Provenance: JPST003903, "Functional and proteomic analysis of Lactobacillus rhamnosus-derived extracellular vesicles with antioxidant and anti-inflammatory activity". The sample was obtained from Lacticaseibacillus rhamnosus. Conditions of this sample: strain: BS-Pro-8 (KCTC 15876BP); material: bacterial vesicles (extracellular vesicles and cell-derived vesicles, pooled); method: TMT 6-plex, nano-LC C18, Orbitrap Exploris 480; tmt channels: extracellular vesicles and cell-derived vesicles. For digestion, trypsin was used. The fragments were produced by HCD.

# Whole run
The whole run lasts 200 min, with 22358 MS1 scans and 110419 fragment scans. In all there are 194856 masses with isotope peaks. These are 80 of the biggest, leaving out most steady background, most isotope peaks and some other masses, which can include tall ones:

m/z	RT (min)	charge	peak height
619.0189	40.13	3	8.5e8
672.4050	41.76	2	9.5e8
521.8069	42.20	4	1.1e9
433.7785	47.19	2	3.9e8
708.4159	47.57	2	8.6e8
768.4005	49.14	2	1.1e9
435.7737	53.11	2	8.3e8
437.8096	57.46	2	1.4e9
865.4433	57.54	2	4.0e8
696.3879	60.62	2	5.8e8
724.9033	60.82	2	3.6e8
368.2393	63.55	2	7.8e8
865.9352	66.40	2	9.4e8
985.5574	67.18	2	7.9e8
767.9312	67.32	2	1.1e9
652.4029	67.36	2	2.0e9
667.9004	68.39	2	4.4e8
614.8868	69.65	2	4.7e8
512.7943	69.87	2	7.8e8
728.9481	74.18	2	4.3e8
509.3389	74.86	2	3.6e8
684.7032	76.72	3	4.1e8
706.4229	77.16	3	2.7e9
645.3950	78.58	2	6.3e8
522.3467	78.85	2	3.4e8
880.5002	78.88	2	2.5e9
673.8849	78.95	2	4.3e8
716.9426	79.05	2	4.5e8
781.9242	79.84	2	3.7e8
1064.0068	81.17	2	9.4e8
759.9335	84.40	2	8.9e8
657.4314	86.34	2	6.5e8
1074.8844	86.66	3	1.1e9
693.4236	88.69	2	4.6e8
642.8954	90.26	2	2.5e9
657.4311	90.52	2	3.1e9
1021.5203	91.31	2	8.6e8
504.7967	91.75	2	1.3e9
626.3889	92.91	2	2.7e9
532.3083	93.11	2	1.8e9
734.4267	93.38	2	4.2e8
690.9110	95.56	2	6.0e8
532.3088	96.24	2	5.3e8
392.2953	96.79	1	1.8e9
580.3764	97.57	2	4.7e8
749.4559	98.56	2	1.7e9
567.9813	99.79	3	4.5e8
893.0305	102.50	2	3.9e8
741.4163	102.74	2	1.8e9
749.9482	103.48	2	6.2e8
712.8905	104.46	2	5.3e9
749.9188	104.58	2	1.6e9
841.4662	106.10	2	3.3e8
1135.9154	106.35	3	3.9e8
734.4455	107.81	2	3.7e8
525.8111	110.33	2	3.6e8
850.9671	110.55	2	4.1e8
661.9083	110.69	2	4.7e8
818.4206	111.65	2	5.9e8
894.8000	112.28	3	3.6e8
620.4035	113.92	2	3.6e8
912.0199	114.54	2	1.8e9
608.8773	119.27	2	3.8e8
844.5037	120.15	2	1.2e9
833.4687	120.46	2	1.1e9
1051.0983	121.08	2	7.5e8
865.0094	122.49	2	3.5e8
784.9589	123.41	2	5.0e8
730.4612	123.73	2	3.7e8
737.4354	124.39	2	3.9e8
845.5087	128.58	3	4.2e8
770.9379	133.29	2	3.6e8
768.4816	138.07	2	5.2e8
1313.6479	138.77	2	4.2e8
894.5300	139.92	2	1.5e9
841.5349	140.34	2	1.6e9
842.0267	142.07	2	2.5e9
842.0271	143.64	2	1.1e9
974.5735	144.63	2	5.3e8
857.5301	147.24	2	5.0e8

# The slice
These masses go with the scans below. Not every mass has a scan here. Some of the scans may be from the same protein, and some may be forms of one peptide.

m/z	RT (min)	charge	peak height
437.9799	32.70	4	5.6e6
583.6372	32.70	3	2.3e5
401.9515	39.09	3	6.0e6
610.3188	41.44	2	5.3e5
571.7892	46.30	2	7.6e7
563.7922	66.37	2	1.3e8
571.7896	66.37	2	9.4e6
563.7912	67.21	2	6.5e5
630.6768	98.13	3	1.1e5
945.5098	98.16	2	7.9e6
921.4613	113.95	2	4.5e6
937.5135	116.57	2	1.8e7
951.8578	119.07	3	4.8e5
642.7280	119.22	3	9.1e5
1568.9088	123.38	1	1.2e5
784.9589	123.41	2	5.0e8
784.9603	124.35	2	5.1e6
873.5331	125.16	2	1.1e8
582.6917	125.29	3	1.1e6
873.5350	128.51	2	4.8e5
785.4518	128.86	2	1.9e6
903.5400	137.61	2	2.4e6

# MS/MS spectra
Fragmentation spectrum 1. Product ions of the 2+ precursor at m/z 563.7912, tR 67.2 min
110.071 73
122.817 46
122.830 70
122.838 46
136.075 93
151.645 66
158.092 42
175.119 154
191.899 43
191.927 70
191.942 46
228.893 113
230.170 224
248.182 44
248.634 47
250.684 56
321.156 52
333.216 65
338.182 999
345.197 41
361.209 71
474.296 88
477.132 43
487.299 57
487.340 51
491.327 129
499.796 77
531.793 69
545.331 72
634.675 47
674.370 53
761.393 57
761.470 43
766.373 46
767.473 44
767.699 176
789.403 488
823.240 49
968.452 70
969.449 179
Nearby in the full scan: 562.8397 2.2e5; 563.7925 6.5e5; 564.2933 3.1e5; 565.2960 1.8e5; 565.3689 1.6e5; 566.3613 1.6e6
Ion assignments: 175.119 is y(1) | 338.182 is y(2) | 766.373 is y(6) | 361.209 is b(1) | 474.296 is b(2) | 545.331 is b(3) | 674.370 is b(4) | 789.403 is b(5) | 158.092 is y(1)-17 | 321.156 is y(2)-17 | 333.216 is a(1) | 136.075 is immonium Y | 230.170 is cleaved tag
Assignment: [TMT6plex]-MLAEDYR (confident, 98%)

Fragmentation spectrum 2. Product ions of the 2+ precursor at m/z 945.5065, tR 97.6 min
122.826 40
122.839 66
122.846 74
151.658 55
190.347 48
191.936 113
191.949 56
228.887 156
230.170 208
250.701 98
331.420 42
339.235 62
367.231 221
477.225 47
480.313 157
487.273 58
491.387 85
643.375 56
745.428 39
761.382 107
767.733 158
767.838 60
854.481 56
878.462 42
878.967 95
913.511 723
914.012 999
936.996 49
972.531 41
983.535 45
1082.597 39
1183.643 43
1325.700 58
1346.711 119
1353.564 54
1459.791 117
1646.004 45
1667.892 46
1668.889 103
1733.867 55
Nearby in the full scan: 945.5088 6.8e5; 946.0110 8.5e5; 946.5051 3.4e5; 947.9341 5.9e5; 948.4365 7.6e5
Ion assignments: 367.231 is b(1) | 480.313 is b(2) | 643.375 is b(3) | 972.531 is b(6) | 854.481 is y(9)-64 | 1082.597 is y(11)-64 | 1183.643 is y(12)-64 | 1346.711 is y(13)-64 | 1459.791 is y(14)-64 | 339.235 is a(1) | 913.511 is precursor-64^2 | 936.996 is precursor-17^2 | 230.170 is cleaved tag | 914.012 is precursor-64^2 isotope
Assignment: [TMT6plex]-HLYTVEM[Oxidation]LGNVVGGR (fairly confident, 90%)

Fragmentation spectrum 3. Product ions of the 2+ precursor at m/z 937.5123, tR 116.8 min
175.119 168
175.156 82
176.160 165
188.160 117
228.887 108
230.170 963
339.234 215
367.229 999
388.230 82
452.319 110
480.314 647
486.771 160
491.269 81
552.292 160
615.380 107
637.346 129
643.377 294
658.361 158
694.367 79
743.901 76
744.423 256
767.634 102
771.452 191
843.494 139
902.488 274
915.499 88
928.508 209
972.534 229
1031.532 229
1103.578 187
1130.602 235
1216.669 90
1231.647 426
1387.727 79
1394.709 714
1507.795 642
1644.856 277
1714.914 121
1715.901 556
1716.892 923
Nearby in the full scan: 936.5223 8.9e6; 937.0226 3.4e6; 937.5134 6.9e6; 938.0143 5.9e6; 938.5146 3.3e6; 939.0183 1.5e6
Compared with scan 2, this peptide measures about 15.99 Da lighter. The peaks in common include scan 2's b(1), b(2), b(3) and b(6).
Ion assignments: 175.119 is y(1) | 388.230 is y(4) | 658.361 is y(7) | 771.452 is y(8) | 902.488 is y(9) | 1031.532 is y(10) | 1130.602 is y(11) | 1231.647 is y(12) | 1394.709 is y(13) | 1507.795 is y(14) | 367.229 is b(1) | 480.314 is b(2) | 643.377 is b(3) | 744.423 is b(4) | 843.494 is b(5) | 972.534 is b(6) | 1103.578 is b(7) | 552.292 is b(7)^2 | 1216.669 is b(8) | 637.346 is b(9)^2 | 1387.727 is b(10) | 694.367 is b(10)^2 | 743.901 is b(11)^2 | 339.234 is a(1) | 452.319 is a(2) | 615.380 is a(3) | 928.508 is precursor-18^2 | 230.170 is cleaved tag
Assignment: [TMT6plex]-HLYTVEMLGNVVGGR (confident, 99%)

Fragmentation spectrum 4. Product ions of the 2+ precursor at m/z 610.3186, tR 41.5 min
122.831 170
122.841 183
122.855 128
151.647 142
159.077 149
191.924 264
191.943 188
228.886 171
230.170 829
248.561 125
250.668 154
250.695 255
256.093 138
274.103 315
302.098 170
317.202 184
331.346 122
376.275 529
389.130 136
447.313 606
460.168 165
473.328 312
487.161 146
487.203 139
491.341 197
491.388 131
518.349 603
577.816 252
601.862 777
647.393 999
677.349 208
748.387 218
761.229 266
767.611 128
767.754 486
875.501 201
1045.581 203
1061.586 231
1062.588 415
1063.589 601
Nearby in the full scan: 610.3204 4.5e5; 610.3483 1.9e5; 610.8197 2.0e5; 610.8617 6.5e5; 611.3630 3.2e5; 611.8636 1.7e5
Ion assignments: 376.275 is y(1) | 447.313 is y(2) | 518.349 is y(3) | 647.393 is y(4) | 875.501 is y(6) | 159.077 is b(2) | 274.103 is b(3) | 460.168 is b(5) | 256.093 is b(3)-18 | 302.098 is int DAD | 389.130 is int SDAD | 230.170 is cleaved tag
Assignment: ASDADIEAAK[TMT6plex] (fairly confident, 90%)

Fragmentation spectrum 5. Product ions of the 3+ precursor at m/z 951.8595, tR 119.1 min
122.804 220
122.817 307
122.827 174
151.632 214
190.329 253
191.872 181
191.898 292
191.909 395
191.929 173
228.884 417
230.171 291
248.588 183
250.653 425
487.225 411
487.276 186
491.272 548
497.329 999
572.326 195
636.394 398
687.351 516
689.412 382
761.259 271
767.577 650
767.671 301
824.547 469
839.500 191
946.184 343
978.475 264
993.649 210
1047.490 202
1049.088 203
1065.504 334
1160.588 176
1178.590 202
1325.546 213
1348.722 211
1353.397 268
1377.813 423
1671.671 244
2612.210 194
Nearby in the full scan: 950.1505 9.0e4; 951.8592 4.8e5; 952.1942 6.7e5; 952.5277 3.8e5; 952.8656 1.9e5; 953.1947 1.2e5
Ion assignments: 636.394 is y(3) | 993.649 is y(4) | 497.329 is y(4)^2 | 1377.813 is y(8) | 689.412 is y(8)^2 | 572.326 is b(3) | 687.351 is b(4) | 978.475 is b(6) | 1065.504 is b(7) | 1178.590 is b(8) | 1047.490 is b(7)-18 | 1160.588 is b(8)-18 | 946.184 is precursor-17^3 | 230.171 is cleaved tag
Assignment: [TMT6plex]-NLDDYQSIINAPTADK[TMT6plex]PYK[TMT6plex] (fairly confident, 90%)

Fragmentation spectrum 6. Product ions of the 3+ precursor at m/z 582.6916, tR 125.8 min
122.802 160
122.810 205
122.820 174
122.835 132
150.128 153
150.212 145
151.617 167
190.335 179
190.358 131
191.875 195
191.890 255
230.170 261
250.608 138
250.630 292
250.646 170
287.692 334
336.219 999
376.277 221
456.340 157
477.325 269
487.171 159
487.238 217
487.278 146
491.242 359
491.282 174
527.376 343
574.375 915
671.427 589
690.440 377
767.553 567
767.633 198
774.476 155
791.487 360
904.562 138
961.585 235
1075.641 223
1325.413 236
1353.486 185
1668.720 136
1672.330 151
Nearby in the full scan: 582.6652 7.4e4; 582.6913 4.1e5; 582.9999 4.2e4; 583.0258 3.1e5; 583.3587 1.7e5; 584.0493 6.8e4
Ion assignments: 376.277 is y(1) | 477.325 is y(2) | 574.375 is y(3) | 287.692 is y(3)^2 | 671.427 is y(4) | 336.219 is y(4)^2 | 456.340 is b(2) | 527.376 is b(3) | 690.440 is b(4) | 791.487 is b(5) | 904.562 is b(6) | 961.585 is b(7) | 1075.641 is b(8) | 230.170 is cleaved tag
Assignment: [TMT6plex]-ILAYTLGNPPTK[TMT6plex] (confident, 99%)

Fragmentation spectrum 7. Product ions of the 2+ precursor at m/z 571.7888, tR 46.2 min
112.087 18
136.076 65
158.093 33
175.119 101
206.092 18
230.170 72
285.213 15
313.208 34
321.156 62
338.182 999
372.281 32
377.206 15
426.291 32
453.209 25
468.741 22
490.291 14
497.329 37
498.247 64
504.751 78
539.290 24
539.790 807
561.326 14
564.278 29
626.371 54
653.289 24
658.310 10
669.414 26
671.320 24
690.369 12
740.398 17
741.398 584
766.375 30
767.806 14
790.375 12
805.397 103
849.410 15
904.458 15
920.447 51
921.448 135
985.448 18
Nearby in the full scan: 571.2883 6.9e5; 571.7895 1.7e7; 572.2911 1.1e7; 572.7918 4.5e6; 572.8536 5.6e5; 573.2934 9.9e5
Compared with scan 1, the neutral mass is about 16.00 Da heavier. Recurring here: that scan's y(1), y(2) and y(6). Moved by the same mass: that scan's b(1) to 377.206, b(2) to 490.291, b(3) to 561.326, b(4) to 690.369, b(5) to 805.397.
Ion assignments: 175.119 is y(1) | 338.182 is y(2) | 453.209 is y(3) | 653.289 is y(5) | 766.375 is y(6) | 377.206 is b(1) | 490.291 is b(2) | 561.326 is b(3) | 690.369 is b(4) | 805.397 is b(5) | 158.093 is y(1)-17 | 321.156 is y(2)-17 | 426.291 is b(2)-64 | 497.329 is b(3)-64 | 626.371 is b(4)-64 | 741.398 is b(5)-64 | 904.458 is b(6)-64 | 539.790 is precursor-64^2 | 112.087 is immonium R-17 | 136.076 is immonium Y | 230.170 is cleaved tag
Assignment: [TMT6plex]-M[Oxidation]LAEDYR (confident, 99%)

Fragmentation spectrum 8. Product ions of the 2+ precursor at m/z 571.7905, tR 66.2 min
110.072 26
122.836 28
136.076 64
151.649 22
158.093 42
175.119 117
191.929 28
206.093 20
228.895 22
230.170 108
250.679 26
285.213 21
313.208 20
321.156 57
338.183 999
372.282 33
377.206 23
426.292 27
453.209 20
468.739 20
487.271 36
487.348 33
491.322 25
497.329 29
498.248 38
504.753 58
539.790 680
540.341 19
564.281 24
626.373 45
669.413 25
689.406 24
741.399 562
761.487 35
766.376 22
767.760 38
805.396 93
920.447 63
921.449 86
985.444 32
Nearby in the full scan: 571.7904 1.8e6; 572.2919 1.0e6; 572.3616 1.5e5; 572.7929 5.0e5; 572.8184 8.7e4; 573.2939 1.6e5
Same precursor as scan 7, but 20 min later. The peaks in common include that scan's b(1), b(5), y(1), y(2), y(3) and y(6).
Ion assignments: 175.119 is y(1) | 338.183 is y(2) | 453.209 is y(3) | 766.376 is y(6) | 377.206 is b(1) | 805.396 is b(5) | 158.093 is y(1)-17 | 321.156 is y(2)-17 | 426.292 is b(2)-64 | 497.329 is b(3)-64 | 626.373 is b(4)-64 | 741.399 is b(5)-64 | 539.790 is precursor-64^2 | 136.076 is immonium Y | 230.170 is cleaved tag
Assignment: [TMT6plex]-M[Oxidation]LAEDYR (confident, 99%)

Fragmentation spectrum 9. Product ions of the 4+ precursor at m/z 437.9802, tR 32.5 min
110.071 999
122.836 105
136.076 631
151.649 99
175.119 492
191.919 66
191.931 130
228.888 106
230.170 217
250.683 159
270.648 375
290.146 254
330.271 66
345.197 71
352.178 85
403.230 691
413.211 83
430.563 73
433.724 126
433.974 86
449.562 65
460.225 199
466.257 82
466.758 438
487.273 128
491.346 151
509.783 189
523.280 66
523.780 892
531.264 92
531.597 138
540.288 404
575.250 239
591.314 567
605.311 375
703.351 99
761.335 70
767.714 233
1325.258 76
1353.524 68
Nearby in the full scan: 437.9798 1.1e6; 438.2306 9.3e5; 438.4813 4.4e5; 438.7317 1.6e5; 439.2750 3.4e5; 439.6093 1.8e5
Ion assignments: 175.119 is y(1) | 290.146 is y(2) | 403.230 is y(3) | 540.288 is y(4) | 270.648 is y(4)^2 | 703.351 is y(5) | 352.178 is y(5)^2 | 430.563 is y(8)^3 | 345.197 is b(1) | 460.225 is b(2) | 575.250 is b(3) | 466.758 is b(4)^2 | 523.780 is b(5)^2 | 605.311 is b(6)^2 | 449.562 is b(7)^3 | 433.724 is precursor-17^4 | 110.071 is immonium H | 136.076 is immonium Y | 230.170 is cleaved tag | 433.974 is precursor-17^4 isotope
Assignment: [TMT6plex]-DDDK[TMT6plex]NYHIDR (confident, 99%)

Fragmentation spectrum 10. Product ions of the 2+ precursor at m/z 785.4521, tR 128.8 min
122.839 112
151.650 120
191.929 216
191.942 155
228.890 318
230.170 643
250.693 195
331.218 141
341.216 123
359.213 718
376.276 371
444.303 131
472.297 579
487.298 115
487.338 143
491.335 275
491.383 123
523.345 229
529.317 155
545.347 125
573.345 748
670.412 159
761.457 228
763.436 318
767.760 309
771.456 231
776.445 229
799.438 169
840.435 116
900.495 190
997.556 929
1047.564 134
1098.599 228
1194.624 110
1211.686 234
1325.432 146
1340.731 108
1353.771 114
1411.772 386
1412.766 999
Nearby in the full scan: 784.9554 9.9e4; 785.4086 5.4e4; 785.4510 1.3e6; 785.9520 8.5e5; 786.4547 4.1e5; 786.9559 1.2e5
Ion assignments: 376.276 is y(1) | 523.345 is y(2) | 670.412 is y(3) | 771.456 is y(4) | 997.556 is y(6) | 1098.599 is y(7) | 1211.686 is y(8) | 359.213 is b(1) | 472.297 is b(2) | 573.345 is b(3) | 799.438 is b(5) | 900.495 is b(6) | 1047.564 is b(7) | 1194.624 is b(8) | 331.218 is a(1) | 444.303 is a(2) | 545.347 is a(3) | 776.445 is precursor-18^2 | 230.170 is cleaved tag
Assignment: [TMT6plex]-ELTPQ[Deamidated]TFFK[TMT6plex] (fairly confident, 95%)

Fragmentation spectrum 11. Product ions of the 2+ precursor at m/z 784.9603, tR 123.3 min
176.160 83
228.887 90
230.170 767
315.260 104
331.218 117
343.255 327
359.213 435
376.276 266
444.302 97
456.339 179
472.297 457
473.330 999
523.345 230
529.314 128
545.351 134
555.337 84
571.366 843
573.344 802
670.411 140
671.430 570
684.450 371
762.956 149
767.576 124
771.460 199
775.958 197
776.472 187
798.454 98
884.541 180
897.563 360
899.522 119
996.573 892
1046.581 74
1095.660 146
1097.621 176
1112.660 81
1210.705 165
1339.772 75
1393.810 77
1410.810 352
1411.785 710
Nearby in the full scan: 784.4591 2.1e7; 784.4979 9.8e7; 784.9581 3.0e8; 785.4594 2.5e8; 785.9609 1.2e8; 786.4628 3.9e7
Against scan 10, the neutral mass is about 0.98 Da lighter. Recurring here: scan 10's b(1), b(2), b(3), y(1), y(2), y(3) and y(4). Moved by the same mass: scan 10's b(5) to 798.454, b(7) to 1046.581, y(6) to 996.573, y(7) to 1097.621, y(8) to 1210.705.
Ion assignments: 376.276 is y(1) | 523.345 is y(2) | 670.411 is y(3) | 771.460 is y(4) | 899.522 is y(5) | 996.573 is y(6) | 1097.621 is y(7) | 1210.705 is y(8) | 359.213 is b(1) | 472.297 is b(2) | 573.344 is b(3) | 798.454 is b(5) | 1046.581 is b(7) | 555.337 is b(3)-18 | 331.218 is a(1) | 444.302 is a(2) | 545.351 is a(3) | 775.958 is precursor-18^2 | 230.170 is cleaved tag
Assignment: [TMT6plex]-ELTPQTFFK[TMT6plex] (confident, 99%)
Probably co-isolated: [TMT6plex]-LIDIVNPTPK[TMT6plex], 2+, precursor 784.50. Ions: 456.339 is b(2) | 473.330 is y(2) | 571.366 is b(3) | 671.430 is y(4) | 684.450 is b(4) | 884.541 is y(6) | 897.563 is b(6) | 1095.660 is b(8) | 1112.660 is y(8)

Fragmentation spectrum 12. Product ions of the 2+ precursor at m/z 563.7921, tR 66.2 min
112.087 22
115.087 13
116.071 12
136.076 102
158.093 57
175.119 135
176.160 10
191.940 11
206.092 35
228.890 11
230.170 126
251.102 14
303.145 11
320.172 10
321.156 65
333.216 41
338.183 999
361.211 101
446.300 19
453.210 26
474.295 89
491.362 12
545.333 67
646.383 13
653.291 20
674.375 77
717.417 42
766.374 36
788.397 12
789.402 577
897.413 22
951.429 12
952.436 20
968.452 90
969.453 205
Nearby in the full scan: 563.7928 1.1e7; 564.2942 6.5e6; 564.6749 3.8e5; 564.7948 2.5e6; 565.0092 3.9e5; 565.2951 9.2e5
Same precursor as scan 1. Shared peaks include that scan's b(1), b(2), b(3), b(4), b(5), y(1), y(2) and y(6).
Ion assignments: 175.119 is y(1) | 338.183 is y(2) | 453.210 is y(3) | 653.291 is y(5) | 766.374 is y(6) | 361.211 is b(1) | 474.295 is b(2) | 545.333 is b(3) | 674.375 is b(4) | 789.402 is b(5) | 158.093 is y(1)-17 | 320.172 is y(2)-18 | 321.156 is y(2)-17 | 333.216 is a(1) | 446.300 is a(2) | 646.383 is a(4) | 112.087 is immonium R-17 | 136.076 is immonium Y | 230.170 is cleaved tag
Assignment: [TMT6plex]-MLAEDYR (confident, 99%)

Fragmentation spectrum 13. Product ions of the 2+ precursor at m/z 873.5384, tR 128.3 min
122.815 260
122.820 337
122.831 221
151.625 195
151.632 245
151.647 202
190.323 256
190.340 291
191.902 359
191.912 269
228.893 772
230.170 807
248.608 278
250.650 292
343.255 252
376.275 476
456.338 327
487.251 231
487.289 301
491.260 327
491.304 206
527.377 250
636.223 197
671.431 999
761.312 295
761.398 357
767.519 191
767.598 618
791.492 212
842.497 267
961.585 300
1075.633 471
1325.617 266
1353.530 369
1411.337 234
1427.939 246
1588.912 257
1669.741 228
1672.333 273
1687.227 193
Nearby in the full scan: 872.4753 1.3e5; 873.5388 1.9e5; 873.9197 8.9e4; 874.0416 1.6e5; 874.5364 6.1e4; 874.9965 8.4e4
Same neutral mass as scan 6, in a different charge state, but 2 min later. Shared peaks include scan 6's b(2), b(3), b(5), b(7), b(8), y(1) and y(4).
Ion assignments: 376.275 is y(1) | 671.431 is y(4) | 842.497 is y(6) | 343.255 is b(1) | 456.338 is b(2) | 527.377 is b(3) | 791.492 is b(5) | 961.585 is b(7) | 1075.633 is b(8) | 230.170 is cleaved tag
Assignment: [TMT6plex]-ILAYTLGNPPTK[TMT6plex] (confident, 99%)

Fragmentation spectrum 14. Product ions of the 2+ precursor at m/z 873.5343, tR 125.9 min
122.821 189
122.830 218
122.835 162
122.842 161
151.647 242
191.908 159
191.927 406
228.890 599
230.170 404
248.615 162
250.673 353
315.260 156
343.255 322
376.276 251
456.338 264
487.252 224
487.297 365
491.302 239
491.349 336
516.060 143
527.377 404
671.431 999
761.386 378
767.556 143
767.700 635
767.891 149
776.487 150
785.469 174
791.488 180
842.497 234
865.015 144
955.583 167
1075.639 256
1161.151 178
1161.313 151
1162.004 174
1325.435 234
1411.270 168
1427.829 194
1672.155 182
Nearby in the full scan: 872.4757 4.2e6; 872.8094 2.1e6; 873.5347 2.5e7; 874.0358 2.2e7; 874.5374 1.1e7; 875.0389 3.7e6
Same neutral mass as scan 6, at another charge and at about the same time. Shared peaks include scan 6's b(2), b(3), b(5), b(8), y(1) and y(4).
Ion assignments: 376.276 is y(1) | 671.431 is y(4) | 785.469 is y(5) | 842.497 is y(6) | 955.583 is y(7) | 343.255 is b(1) | 456.338 is b(2) | 527.377 is b(3) | 791.488 is b(5) | 1075.639 is b(8) | 315.260 is a(1) | 865.015 is precursor-17^2 | 230.170 is cleaved tag
Assignment: [TMT6plex]-ILAYTLGNPPTK[TMT6plex] (confident, 99%)

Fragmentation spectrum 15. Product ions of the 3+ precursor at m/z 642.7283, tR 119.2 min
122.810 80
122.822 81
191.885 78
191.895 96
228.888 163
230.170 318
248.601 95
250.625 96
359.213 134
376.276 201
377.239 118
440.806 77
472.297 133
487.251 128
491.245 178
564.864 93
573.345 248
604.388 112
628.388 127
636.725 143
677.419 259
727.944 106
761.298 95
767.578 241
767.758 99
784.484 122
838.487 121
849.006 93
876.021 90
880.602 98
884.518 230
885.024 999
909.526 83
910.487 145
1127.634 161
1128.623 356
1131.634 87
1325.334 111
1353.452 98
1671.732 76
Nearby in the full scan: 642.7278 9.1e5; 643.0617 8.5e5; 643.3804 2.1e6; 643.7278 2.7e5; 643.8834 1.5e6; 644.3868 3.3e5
Against scan 11, this peptide measures about 357.26 Da heavier. Recurring here: that scan's b(1), b(2), b(3) and y(1). Moved by the same mass: scan 11's y(2) to 880.602 (y(3) here).
Ion assignments: 376.276 is y(1) | 880.602 is y(3) | 440.806 is y(3)^2 | 564.864 is y(5)^2 | 677.419 is y(7)^2 | 727.944 is y(8)^2 | 784.484 is y(9)^2 | 359.213 is b(1) | 472.297 is b(2) | 573.345 is b(3) | 636.725 is precursor-18^3 | 230.170 is cleaved tag
Assignment: [TMT6plex]-ELTPQTFFK[TMT6plex]K[TMT6plex] (confident, 99%)

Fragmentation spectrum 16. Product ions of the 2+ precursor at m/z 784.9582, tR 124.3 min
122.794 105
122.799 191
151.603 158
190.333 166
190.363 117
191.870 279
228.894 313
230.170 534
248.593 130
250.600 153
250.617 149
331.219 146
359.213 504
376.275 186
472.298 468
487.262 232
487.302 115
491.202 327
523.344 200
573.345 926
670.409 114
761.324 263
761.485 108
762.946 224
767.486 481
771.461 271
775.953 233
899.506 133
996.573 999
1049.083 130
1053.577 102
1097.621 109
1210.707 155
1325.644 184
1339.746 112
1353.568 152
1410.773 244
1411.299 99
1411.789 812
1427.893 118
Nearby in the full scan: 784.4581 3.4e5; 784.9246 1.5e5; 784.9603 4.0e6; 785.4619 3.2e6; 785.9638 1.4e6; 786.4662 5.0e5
Same precursor as scan 11. Recurring here: that scan's b(2), b(3), y(1), y(2), y(4), y(6), y(7) and y(8).
Ion assignments: 376.275 is y(1) | 523.344 is y(2) | 771.461 is y(4) | 996.573 is y(6) | 1097.621 is y(7) | 1210.707 is y(8) | 359.213 is b(1) | 472.298 is b(2) | 573.345 is b(3) | 899.506 is b(6) | 331.219 is a(1) | 775.953 is precursor-18^2 | 230.170 is cleaved tag
Assignment: [TMT6plex]-ELTPQTFFK[TMT6plex] (confident, 99%)

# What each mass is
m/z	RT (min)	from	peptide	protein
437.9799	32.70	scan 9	[TMT6plex]-DDDK[TMT6plex]NYHIDR	Aminopeptidase (A0AAP8IZ23)
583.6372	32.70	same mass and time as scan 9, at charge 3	[TMT6plex]-DDDK[TMT6plex]NYHIDR	Aminopeptidase (A0AAP8IZ23)
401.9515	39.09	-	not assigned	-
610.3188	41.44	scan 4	ASDADIEAAK[TMT6plex]	Aminopeptidase (A0AAP8IZ23)
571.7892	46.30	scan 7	[TMT6plex]-M[Oxidation]LAEDYR	Aminopeptidase (A0AAP8IZ23)
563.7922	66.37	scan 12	[TMT6plex]-MLAEDYR	Aminopeptidase (A0AAP8IZ23)
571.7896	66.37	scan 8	[TMT6plex]-M[Oxidation]LAEDYR	Aminopeptidase (A0AAP8IZ23)
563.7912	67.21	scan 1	[TMT6plex]-MLAEDYR	Aminopeptidase (A0AAP8IZ23)
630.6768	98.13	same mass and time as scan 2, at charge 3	[TMT6plex]-HLYTVEM[Oxidation]LGNVVGGR	Aminopeptidase (A0AAP8IZ23)
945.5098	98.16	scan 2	[TMT6plex]-HLYTVEM[Oxidation]LGNVVGGR	Aminopeptidase (A0AAP8IZ23)
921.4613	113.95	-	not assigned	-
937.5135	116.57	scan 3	[TMT6plex]-HLYTVEMLGNVVGGR	Aminopeptidase (A0AAP8IZ23)
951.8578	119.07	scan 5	[TMT6plex]-NLDDYQSIINAPTADK[TMT6plex]PYK[TMT6plex]	Aminopeptidase (A0AAP8IZ23)
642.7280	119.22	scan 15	[TMT6plex]-ELTPQTFFK[TMT6plex]K[TMT6plex]	Aminopeptidase (A0AAP8IZ23)
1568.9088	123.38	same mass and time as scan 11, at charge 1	[TMT6plex]-ELTPQTFFK[TMT6plex]	Aminopeptidase (A0AAP8IZ23)
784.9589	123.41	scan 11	[TMT6plex]-ELTPQTFFK[TMT6plex]	Aminopeptidase (A0AAP8IZ23)
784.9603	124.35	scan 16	[TMT6plex]-ELTPQTFFK[TMT6plex]	Aminopeptidase (A0AAP8IZ23)
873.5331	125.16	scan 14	[TMT6plex]-ILAYTLGNPPTK[TMT6plex]	Aminopeptidase (A0AAP8IZ23)
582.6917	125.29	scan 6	[TMT6plex]-ILAYTLGNPPTK[TMT6plex]	Aminopeptidase (A0AAP8IZ23)
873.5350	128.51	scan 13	[TMT6plex]-ILAYTLGNPPTK[TMT6plex]	Aminopeptidase (A0AAP8IZ23)
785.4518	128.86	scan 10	[TMT6plex]-ELTPQ[Deamidated]TFFK[TMT6plex]	Aminopeptidase (A0AAP8IZ23)
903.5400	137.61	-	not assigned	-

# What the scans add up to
- Scans 1, 2, 3, 4, 5, 6, 7, 8, 9, 10, 11, 12, 13, 14, 15 and 16: 8 peptides of Aminopeptidase (CYJ91_13175, A0AAP8IZ23). These scans cover residues 195-204, 207-225, 232-251 and 256-289 of its 448 residues.